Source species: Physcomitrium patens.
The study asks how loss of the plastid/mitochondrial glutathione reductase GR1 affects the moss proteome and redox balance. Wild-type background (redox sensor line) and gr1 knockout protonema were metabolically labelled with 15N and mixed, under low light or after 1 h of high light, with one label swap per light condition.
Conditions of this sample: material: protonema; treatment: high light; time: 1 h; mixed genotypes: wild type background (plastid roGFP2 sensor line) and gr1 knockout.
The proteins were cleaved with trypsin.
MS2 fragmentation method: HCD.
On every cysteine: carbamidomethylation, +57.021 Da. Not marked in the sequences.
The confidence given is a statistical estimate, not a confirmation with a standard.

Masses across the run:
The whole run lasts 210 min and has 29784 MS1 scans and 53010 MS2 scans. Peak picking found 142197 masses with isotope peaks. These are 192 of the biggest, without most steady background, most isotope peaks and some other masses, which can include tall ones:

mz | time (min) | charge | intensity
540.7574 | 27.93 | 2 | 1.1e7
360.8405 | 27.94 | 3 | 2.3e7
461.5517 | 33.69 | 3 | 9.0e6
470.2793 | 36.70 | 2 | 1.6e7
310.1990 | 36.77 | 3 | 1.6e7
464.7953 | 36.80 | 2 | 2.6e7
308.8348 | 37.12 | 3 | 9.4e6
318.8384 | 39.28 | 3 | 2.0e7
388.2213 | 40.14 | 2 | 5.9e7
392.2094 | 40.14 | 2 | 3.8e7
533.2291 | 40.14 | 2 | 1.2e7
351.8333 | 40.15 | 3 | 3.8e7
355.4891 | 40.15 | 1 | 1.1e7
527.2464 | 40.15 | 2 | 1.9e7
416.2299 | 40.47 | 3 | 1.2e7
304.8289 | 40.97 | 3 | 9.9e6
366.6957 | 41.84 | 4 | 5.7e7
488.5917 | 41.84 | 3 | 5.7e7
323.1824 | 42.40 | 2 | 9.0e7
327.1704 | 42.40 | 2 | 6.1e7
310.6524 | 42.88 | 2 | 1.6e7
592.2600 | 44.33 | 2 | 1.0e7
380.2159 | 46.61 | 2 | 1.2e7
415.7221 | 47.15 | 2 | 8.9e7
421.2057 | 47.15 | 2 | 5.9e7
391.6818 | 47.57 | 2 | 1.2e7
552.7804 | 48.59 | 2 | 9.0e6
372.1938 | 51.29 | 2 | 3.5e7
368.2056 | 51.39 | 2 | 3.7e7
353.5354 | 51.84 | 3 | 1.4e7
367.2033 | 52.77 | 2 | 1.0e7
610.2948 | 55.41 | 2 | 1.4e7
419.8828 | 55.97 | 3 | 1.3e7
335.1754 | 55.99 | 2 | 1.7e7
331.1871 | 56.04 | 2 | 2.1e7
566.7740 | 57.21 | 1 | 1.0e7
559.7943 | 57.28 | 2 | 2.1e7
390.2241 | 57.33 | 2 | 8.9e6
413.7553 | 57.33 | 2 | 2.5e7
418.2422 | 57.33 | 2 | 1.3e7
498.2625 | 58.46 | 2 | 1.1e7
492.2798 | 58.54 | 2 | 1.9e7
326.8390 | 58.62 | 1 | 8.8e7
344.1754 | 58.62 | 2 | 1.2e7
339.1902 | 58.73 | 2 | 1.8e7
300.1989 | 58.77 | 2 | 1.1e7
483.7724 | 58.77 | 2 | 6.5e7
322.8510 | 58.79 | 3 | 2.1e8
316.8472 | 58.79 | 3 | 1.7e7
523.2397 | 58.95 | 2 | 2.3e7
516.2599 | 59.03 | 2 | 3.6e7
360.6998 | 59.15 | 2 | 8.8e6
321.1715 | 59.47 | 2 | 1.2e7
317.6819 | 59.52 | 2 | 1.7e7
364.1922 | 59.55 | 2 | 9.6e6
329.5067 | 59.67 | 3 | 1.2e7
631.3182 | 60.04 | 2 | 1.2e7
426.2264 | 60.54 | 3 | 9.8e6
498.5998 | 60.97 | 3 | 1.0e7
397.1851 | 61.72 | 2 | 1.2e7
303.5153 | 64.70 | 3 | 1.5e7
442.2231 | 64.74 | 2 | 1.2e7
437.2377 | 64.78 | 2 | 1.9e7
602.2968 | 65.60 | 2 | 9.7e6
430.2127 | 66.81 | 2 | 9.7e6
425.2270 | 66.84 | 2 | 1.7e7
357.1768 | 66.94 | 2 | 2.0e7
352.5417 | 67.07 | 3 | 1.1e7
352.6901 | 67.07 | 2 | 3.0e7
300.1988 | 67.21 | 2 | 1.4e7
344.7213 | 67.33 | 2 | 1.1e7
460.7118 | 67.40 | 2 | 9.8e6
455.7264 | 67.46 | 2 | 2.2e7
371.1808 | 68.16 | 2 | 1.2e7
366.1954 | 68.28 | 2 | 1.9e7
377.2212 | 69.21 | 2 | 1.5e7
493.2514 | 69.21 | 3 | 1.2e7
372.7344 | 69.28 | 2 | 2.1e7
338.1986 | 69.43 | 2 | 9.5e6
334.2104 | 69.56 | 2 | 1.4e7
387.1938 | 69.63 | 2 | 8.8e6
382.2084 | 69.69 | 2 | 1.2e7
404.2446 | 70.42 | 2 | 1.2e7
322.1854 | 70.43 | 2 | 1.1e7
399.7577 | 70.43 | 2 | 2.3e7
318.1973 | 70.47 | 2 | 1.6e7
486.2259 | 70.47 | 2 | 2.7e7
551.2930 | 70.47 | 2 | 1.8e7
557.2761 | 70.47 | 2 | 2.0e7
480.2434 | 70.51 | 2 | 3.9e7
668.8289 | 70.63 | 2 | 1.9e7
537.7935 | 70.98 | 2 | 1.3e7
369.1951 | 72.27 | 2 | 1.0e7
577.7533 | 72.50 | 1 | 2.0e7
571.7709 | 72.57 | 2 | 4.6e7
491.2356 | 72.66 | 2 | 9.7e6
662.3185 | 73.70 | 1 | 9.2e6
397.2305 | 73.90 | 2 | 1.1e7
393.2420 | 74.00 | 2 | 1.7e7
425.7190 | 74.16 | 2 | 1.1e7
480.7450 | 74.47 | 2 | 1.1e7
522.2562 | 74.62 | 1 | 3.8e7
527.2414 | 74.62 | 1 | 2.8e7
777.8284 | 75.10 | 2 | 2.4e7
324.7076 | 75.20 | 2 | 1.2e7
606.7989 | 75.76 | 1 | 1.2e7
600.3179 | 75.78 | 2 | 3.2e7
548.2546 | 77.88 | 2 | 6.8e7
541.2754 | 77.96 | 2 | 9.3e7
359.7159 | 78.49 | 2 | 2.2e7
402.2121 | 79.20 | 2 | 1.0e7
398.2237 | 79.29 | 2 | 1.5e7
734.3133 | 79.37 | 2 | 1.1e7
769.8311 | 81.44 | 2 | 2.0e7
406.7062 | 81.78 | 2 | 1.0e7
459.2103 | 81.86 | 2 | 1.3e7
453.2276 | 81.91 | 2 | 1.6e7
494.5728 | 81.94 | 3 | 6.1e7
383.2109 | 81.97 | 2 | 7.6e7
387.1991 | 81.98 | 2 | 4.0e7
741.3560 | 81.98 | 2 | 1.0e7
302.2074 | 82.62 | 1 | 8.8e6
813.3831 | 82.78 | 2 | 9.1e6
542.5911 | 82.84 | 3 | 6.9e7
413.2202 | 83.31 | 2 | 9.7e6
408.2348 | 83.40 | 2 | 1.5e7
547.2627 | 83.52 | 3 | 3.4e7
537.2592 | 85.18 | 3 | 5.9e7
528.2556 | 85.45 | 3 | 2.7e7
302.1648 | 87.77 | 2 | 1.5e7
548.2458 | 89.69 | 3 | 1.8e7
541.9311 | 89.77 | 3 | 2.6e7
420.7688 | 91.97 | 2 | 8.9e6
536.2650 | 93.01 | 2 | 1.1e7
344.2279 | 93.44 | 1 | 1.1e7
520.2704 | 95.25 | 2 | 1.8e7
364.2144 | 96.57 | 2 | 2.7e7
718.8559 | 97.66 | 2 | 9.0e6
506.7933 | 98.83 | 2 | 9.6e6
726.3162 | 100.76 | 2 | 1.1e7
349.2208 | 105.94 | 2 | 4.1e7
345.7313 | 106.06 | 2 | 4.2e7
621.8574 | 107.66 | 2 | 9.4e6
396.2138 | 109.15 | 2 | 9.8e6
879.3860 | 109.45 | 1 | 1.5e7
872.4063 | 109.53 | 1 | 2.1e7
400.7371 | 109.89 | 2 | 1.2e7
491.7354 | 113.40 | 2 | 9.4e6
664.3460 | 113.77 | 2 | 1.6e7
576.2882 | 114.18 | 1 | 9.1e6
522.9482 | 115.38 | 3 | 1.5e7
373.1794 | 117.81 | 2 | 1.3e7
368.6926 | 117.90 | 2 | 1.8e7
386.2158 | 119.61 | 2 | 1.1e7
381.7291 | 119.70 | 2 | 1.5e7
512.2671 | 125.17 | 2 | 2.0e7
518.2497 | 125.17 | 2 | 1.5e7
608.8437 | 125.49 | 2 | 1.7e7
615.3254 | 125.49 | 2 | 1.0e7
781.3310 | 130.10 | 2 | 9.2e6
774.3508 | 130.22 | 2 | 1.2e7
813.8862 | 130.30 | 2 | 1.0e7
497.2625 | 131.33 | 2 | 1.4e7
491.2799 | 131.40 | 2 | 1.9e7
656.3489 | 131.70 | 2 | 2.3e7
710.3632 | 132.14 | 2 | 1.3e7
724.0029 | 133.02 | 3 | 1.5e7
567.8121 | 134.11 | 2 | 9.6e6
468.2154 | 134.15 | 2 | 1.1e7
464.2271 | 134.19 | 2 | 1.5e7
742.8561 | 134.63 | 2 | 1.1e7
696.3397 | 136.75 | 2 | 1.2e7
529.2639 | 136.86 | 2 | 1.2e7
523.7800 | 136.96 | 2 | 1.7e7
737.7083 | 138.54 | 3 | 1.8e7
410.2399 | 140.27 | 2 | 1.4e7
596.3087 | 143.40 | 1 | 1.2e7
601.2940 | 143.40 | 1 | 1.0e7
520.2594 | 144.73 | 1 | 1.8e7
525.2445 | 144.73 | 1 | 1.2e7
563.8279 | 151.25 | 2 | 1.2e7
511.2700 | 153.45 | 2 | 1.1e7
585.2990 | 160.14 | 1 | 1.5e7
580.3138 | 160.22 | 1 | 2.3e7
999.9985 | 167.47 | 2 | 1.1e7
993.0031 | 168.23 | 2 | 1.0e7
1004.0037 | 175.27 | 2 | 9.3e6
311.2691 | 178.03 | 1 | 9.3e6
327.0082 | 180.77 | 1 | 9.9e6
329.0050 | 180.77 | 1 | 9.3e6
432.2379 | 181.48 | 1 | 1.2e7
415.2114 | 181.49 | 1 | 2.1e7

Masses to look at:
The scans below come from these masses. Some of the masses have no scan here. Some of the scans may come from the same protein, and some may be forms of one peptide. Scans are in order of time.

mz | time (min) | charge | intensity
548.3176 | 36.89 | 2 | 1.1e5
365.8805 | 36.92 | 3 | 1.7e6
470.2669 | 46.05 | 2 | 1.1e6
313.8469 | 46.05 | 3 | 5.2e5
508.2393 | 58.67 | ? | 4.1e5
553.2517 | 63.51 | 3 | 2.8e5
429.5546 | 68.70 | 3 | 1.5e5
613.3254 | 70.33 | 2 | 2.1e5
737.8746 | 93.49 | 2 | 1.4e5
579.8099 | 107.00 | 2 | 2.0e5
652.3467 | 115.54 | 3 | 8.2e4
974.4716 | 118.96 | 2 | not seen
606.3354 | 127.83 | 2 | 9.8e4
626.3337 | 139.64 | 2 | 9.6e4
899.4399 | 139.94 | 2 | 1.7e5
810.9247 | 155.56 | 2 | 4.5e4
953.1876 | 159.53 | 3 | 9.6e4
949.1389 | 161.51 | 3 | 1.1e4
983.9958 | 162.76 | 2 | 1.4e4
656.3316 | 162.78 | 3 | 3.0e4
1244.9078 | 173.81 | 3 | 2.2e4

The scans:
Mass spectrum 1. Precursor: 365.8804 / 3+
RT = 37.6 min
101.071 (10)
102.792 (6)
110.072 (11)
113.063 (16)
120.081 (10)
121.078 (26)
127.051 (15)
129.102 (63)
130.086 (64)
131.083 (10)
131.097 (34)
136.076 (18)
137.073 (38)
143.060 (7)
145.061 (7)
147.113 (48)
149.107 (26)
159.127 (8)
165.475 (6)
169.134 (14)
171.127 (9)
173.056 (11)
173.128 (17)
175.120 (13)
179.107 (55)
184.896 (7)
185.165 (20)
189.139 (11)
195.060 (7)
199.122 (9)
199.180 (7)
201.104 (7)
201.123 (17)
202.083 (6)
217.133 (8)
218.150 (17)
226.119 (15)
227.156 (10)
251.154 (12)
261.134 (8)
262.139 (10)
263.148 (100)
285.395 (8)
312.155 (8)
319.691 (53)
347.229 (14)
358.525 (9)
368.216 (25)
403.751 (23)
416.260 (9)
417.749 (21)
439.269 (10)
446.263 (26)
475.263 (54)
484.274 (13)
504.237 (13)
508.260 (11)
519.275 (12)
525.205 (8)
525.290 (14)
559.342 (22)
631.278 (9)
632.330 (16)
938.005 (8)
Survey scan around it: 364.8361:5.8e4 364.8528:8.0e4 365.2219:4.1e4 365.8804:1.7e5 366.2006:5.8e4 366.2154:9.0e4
Likeliest peptide: RRPDIPVDK (almost certain)
Ion assignments: 129.102: y_1-H2O; 130.086: y_1-NH3; 147.113: y_1; 262.139: y_2; 263.148: b_4(2+); 312.155: int. PVD; 319.691: b_5(2+); 368.216: b_6(2+); 417.749: b_7(2+); 475.263: b_8(2+); 508.260: b_4-NH3; 525.290: b_4

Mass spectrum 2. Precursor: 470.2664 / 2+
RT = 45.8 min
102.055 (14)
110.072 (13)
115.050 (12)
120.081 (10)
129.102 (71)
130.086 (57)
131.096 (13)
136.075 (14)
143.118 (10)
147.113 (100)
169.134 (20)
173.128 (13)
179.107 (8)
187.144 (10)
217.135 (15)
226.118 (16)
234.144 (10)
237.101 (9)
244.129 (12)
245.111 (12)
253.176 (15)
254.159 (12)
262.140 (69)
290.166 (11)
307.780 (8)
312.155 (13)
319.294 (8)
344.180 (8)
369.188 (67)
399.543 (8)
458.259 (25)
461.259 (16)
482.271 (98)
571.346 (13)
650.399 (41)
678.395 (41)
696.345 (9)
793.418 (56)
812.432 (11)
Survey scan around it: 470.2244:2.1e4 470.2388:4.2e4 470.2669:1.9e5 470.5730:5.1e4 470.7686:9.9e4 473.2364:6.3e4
Compared with scan 1, the neutral mass is about 156.10 Da lighter. The peaks in common include that scan's y_1 and y_2. Moved by the same mass, divided by the ion's charge: scan 1's b_4 to 369.188 (b_3 here), b_6(2+) to 290.166 (b_5(2+) here).
Likeliest peptide: RPDIPVDK (almost certain)
Ion assignments: 129.102: y_1-H2O; 130.086: y_1-NH3; 147.113: y_1; 244.129: y_2-H2O; 245.111: y_2-NH3; 254.159: b_2; 262.140: y_2; 290.166: b_5(2+); 312.155: int. PVD; 344.180: y_3-NH3; 369.188: b_3; 458.259: y_4; 461.259: precursor-H2O(2+); 482.271: b_4; 571.346: y_5; 650.399: a_6; 678.395: b_6; 793.418: b_7

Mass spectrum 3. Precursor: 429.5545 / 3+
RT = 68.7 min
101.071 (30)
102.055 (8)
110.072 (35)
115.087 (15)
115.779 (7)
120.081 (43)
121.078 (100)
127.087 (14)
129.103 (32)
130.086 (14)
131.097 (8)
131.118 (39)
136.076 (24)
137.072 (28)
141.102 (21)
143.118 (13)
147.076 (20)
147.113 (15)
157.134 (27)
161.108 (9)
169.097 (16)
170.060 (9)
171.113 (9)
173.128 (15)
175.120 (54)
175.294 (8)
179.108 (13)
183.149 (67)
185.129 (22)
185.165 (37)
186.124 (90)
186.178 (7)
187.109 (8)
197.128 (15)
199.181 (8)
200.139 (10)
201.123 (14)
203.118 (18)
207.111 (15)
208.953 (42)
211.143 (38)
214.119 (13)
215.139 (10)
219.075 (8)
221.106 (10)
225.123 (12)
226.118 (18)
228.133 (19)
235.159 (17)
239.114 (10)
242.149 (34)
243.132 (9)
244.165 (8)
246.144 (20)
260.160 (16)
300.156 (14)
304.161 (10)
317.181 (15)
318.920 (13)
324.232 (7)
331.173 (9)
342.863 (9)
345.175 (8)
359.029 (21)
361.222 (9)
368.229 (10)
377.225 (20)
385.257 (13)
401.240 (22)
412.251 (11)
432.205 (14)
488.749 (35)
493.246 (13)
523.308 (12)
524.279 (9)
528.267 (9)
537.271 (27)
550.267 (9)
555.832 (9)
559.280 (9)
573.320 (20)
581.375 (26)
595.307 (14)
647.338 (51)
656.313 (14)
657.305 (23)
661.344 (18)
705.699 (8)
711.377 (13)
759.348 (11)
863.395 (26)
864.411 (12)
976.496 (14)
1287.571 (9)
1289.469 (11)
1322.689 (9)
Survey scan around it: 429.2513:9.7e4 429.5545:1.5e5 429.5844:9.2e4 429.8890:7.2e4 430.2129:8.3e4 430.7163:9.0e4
Likeliest peptide: NVPLSDHYVSR (almost certain)
Ion assignments: 110.072: immonium H; 136.076: immonium Y; 175.120: y_1; 186.124: a_2; 214.119: b_2; 331.173: y_5(2+); 361.222: y_3; 432.205: y_7(2+); 488.749: y_8(2+); 524.279: y_4; 528.267: y_9-H2O(2+); 537.271: y_9(2+); 550.267: int. PLSDH; 661.344: y_5; 759.348: y_6-NH3; 863.395: y_7; 976.496: y_8

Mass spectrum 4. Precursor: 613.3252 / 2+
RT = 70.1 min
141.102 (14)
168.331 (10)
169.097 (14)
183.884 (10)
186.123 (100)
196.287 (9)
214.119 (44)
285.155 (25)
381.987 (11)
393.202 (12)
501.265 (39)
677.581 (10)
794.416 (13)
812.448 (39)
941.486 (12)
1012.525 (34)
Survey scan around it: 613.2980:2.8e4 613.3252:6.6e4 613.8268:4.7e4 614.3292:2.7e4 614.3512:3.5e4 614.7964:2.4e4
Likeliest peptide: NVAEPLTPEQK (highly likely)
Ion assignments: 186.123: a_2; 214.119: b_2; 285.155: b_3; 501.265: y_4; 812.448: y_7; 941.486: y_8; 1012.525: y_9

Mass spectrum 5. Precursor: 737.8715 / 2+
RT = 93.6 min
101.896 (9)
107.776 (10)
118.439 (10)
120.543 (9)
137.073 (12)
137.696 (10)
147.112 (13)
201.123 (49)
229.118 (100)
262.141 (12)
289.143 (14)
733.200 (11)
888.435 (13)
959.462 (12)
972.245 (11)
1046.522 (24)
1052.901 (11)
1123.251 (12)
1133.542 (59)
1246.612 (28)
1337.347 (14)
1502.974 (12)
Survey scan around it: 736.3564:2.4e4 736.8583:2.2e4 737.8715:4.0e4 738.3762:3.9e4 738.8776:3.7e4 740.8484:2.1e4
Likeliest peptide: VEISSAEQQLQDK (almost certain)
Ion assignments: 147.112: y_1; 201.123: a_2; 229.118: b_2; 262.141: y_2; 888.435: y_7; 959.462: y_8; 1046.522: y_9; 1133.542: y_10; 1246.612: y_11

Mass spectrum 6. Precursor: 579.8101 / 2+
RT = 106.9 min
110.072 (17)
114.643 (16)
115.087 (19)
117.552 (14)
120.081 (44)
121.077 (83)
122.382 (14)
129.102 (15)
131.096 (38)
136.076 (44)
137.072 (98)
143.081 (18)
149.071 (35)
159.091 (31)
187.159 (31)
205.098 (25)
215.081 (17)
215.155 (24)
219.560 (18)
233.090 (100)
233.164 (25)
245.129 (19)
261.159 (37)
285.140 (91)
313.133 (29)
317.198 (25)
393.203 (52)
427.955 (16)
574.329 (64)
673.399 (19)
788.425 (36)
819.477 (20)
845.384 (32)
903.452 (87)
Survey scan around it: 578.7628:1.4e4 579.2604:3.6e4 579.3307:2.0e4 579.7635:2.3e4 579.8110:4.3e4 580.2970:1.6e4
Likeliest peptide: AAIDDVSAQLR (almost certain)
Ion assignments: 115.087: a_2; 143.081: b_2; 574.329: y_5; 673.399: y_6; 788.425: y_7; 903.452: y_8

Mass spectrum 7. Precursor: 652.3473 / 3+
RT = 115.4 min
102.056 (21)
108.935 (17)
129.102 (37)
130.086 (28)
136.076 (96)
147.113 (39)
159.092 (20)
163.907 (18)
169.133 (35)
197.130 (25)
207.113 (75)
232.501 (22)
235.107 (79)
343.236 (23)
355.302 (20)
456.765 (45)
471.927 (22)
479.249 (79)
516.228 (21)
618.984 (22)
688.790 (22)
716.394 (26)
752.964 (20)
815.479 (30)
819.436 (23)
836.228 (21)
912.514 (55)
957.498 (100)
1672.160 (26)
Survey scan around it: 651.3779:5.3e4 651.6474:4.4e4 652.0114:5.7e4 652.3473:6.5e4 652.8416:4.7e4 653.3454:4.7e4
Likeliest peptide: EAVKEPEASTPVLMEPVK with an M+1 precursor (highly likely)
Ion assignments: 102.056: a_1; 129.102: y_1-H2O; 130.086: y_1-NH3; 147.113: y_1; 343.236: y_3; 456.765: y_8(2+); 716.394: y_6; 815.479: y_7; 819.436: y_15-NH3(2+); 912.514: y_8

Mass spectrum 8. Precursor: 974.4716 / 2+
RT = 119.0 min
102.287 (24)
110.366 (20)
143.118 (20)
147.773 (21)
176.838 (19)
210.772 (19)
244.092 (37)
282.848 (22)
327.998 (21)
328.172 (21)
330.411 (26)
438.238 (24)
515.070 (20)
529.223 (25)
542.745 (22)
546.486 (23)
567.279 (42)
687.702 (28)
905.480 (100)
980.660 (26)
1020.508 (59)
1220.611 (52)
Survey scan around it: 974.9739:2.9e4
Likeliest peptide: GLDQDAQTVDPQIEYQK (highly likely)
Ion assignments: 143.118: a_2; 244.092: int. DQ; 438.238: y_3; 529.223: b_5; 567.279: y_4; 905.480: y_7; 1020.508: y_8; 1220.611: y_10

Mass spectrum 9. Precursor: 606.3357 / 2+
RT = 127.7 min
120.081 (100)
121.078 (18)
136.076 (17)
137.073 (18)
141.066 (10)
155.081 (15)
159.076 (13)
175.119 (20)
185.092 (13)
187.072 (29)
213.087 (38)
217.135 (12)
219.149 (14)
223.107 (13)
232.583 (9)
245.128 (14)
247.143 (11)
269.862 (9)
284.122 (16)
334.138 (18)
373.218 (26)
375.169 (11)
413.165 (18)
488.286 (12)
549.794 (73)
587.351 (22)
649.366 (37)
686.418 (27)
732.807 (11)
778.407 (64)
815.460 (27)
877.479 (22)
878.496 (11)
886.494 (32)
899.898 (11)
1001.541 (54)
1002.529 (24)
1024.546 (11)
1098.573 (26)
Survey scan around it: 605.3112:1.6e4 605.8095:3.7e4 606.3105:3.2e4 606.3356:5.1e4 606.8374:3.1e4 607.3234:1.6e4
Likeliest peptide: IPDAEVVDVVR (almost certain)
Ion assignments: 175.119: y_1; 284.122: int. PDA; 413.165: int. PDAE; 488.286: y_4; 549.794: y_10(2+); 587.351: y_5; 686.418: y_6; 815.460: y_7; 886.494: y_8; 1001.541: y_9; 1098.573: y_10
Another precursor seems to contribute: GEFVEYIPTR (2+), giving 187.072: b_2; 334.138: b_3; 373.218: y_3; 649.366: y_5; 778.407: y_6; 877.479: y_7; 1024.546: y_8

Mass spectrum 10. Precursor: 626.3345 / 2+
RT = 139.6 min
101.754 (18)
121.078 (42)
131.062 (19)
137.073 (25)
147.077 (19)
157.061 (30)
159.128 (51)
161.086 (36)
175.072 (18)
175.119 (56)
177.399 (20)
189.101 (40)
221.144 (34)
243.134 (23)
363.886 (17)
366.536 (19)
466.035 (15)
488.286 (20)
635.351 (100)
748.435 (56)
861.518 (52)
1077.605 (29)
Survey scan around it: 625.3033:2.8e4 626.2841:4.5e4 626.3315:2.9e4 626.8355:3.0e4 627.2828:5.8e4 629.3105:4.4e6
Likeliest peptide: SSSELIFVVDR (almost certain)
Ion assignments: 147.077: a_2; 157.061: b_2-H2O; 175.072: b_2; 175.119: y_1; 243.134: int. EL; 488.286: y_4; 635.351: y_5; 748.435: y_6; 861.518: y_7; 1077.605: y_9

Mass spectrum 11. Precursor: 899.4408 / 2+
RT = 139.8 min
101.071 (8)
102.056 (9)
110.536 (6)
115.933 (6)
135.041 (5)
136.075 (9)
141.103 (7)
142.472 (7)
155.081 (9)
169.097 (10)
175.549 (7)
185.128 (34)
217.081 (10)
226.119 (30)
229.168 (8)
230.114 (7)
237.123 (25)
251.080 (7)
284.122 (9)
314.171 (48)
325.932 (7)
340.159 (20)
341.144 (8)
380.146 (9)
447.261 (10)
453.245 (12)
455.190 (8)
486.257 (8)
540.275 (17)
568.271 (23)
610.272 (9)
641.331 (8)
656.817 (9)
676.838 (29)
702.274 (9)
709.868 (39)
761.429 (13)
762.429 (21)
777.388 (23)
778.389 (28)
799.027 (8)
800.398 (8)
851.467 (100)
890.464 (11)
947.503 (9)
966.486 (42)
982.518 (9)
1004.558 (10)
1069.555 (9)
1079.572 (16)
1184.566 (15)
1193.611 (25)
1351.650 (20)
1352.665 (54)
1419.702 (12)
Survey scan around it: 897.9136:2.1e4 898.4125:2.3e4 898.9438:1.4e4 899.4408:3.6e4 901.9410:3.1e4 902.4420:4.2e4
Likeliest peptide: TYDPQNIDPLTTYTR (almost certain)
Ion assignments: 101.071: immonium Q; 136.075: immonium Y; 237.123: a_2; 340.159: int. PQN; 341.144: int. DPQ; 380.146: b_3; 453.245: int. PQNI; 455.190: int. DPQN; 540.275: y_4; 568.271: int. PQNID; 641.331: y_5; 702.274: b_6-NH3; 709.868: y_12(2+); 851.467: y_7; 966.486: y_8; 1079.572: y_9; 1193.611: y_10

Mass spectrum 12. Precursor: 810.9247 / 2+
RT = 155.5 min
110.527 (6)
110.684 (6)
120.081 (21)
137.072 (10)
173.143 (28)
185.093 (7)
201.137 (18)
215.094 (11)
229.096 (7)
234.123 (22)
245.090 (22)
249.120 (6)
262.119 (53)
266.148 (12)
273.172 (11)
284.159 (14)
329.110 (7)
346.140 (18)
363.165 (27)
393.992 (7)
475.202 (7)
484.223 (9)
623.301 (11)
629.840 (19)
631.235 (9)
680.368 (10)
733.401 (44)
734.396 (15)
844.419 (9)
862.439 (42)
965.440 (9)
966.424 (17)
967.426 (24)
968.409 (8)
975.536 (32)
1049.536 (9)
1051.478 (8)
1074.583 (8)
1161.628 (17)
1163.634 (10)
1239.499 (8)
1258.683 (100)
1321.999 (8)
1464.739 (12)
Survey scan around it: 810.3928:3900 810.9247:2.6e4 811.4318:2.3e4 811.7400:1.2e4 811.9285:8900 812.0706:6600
Likeliest peptide: NFTPSVIEPSFGIGR (almost certain)
Ion assignments: 120.081: immonium F; 185.093: int. PS; 234.123: a_2; 245.090: b_2-NH3; 262.119: b_2; 266.148: int. PSV-H2O; 284.159: int. PSV; 346.140: b_3-NH3; 363.165: b_3; 629.840: y_12(2+); 680.368: y_13(2+); 733.401: y_7; 844.419: y_8-H2O; 862.439: y_8; 975.536: y_9; 1074.583: y_10; 1161.628: y_11; 1258.683: y_12

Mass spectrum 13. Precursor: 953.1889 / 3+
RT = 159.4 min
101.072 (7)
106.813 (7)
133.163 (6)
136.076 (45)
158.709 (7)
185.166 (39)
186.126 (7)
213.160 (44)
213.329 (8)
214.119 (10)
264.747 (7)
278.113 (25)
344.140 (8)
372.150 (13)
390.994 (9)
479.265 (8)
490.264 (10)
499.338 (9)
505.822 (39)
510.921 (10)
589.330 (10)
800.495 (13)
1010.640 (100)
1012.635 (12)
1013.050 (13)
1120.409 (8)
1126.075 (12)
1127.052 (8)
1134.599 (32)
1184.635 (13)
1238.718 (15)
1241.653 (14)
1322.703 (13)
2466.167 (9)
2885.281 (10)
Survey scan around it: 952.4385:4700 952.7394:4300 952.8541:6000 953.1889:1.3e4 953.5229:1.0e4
Likeliest peptide: VLYNVNEQISTEDIDIPLTTVRPVK with an M+1 precursor (highly likely)
Ion assignments: 101.072: immonium Q; 136.076: immonium Y; 185.166: a_2; 213.160: b_2; 214.119: int. NV; 278.113: int. YN; 372.150: int. NEQ; 490.264: b_4; 499.338: y_4; 505.822: y_9(2+); 589.330: b_5; 800.495: y_7; 1010.640: y_9; 1013.050: y_18(2+); 1126.075: y_20-NH3(2+); 1134.599: y_20(2+); 1322.703: y_23(2+)

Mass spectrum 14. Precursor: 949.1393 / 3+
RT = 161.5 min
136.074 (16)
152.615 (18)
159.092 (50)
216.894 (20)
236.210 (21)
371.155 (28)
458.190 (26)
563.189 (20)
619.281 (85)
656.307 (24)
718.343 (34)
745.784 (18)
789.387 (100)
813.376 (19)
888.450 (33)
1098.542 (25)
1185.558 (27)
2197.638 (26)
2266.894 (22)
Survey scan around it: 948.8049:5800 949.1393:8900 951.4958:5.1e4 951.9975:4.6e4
Likeliest peptide: LTPPGITDYSPAVSPSGEWVAVGSNEGR with an M+2 precursor (about even)
Ion assignments: 136.074: immonium Y; 159.092: immonium W; 371.155: int. PSGE; 619.281: y_6; 656.307: int. PSGEWV; 718.343: y_7; 789.387: y_8; 888.450: y_9; 1185.558: y_11-H2O

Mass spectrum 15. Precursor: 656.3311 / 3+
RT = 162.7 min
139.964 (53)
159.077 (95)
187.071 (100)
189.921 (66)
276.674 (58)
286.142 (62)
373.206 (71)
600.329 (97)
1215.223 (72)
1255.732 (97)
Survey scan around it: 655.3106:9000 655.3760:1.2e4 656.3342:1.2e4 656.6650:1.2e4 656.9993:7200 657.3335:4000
Likeliest peptide: DAVAQYTLEQTFLNPEK (highly likely)
Ion assignments: 159.077: a_2; 187.071: b_2; 286.142: b_3; 373.206: y_3; 600.329: y_5

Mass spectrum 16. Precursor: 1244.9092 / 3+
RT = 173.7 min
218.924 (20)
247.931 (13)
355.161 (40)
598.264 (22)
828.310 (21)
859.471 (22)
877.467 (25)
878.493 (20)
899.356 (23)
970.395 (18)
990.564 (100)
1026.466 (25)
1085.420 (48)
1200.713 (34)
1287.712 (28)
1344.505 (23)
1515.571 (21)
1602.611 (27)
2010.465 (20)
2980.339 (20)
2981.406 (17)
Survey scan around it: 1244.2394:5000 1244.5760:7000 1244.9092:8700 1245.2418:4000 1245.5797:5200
Likeliest peptide: SDPIIHTLLPLSPAGEVCDISGNCVDAADDEM[+15.9949]FR with an M+2 precursor (highly likely)
Ion assignments: 355.161: int. PAGE; 598.264: y_4; 828.310: y_6; 859.471: b_8-H2O; 877.467: b_8; 899.356: y_7; 970.395: y_8; 990.564: b_9; 1085.420: y_9; 1200.713: b_11; 1287.712: b_12; 1344.505: y_11; 1515.571: y_13; 1602.611: y_14

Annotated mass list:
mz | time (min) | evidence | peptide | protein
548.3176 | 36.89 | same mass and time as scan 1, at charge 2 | RRPDIPVDK | F-ATPase gamma subunit (A0A2K1KM32)
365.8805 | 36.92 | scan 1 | RRPDIPVDK | F-ATPase gamma subunit (A0A2K1KM32)
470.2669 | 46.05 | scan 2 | RPDIPVDK | F-ATPase gamma subunit (A0A2K1KM32)
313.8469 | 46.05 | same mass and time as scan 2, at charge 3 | RPDIPVDK | F-ATPase gamma subunit (A0A2K1KM32)
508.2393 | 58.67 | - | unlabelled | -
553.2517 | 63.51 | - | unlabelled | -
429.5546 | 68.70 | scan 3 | NVPLSDHYVSR | VWFA domain-containing protein (A0A2K1K686)
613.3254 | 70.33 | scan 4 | NVAEPLTPEQK | glycine--tRNA ligase (A0A2K1KE97)
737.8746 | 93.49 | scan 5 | VEISSAEQQLQDK | Uncharacterized protein (A9TG04)
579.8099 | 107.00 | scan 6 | AAIDDVSAQLR | Uncharacterized protein (A9TGI6)
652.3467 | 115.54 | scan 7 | EAVKEPEASTPVLMEPVK with an M+1 precursor | Uncharacterized protein (A9TG04)
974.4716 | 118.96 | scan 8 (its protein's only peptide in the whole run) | GLDQDAQTVDPQIEYQK | Dipeptidylpeptidase IV N-terminal domain-containing protein (A0A2K1L6G0) (rests on one peptide)
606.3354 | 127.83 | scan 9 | IPDAEVVDVVR | glycine--tRNA ligase (A0A2K1KE97)
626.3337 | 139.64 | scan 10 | SSSELIFVVDR | VWFA domain-containing protein (A0A2K1K686)
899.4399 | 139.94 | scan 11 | TYDPQNIDPLTTYTR | LHC-related protein (A0A7I4A6J8)
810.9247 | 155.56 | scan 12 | NFTPSVIEPSFGIGR | glycine--tRNA ligase (A0A2K1KE97)
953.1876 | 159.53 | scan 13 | VLYNVNEQISTEDIDIPLTTVRPVK with an M+1 precursor | a variant or close relative of F-ATPase gamma subunit (A0A2K1KM32)
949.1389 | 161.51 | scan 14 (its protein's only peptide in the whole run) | LTPPGITDYSPAVSPSGEWVAVGSNEGR with an M+2 precursor (uncertain) | Dipeptidylpeptidase IV N-terminal domain-containing protein (A0A2K1L6G0), if the peptide is right (rests on one peptide)
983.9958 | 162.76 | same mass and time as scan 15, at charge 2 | DAVAQYTLEQTFLNPEK | VWFA domain-containing protein (A0A2K1K686)
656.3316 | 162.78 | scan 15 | DAVAQYTLEQTFLNPEK | VWFA domain-containing protein (A0A2K1K686)
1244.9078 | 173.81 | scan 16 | SDPIIHTLLPLSPAGEVCDISGNCVDAADDEM[+15.9949]FR with an M+2 precursor | F-ATPase gamma subunit (A0A2K1KM32)

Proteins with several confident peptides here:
- Scans 1, 2, 13 and 16: 4 peptides of F-ATPase gamma subunit (LOC112281398, A0A2K1KM32) or of its close relatives.
- Scans 3, 10 and 15: 3 peptides of VWFA domain-containing protein (LOC112285653, A0A2K1K686). These scans cover residues 34-50, 276-286 and 654-664 of its 998 residues.
- Scans 4, 9 and 12: 3 peptides of glycine--tRNA ligase (LOC112283856, A0A2K1KE97). These scans cover residues 145-155, 490-504 and 615-625 of its 653 residues.
- Scans 5 and 7: 2 peptides of Uncharacterized protein (LOC112290493, A9TG04). These scans cover residues 136-148 and 498-515 of its 709 residues.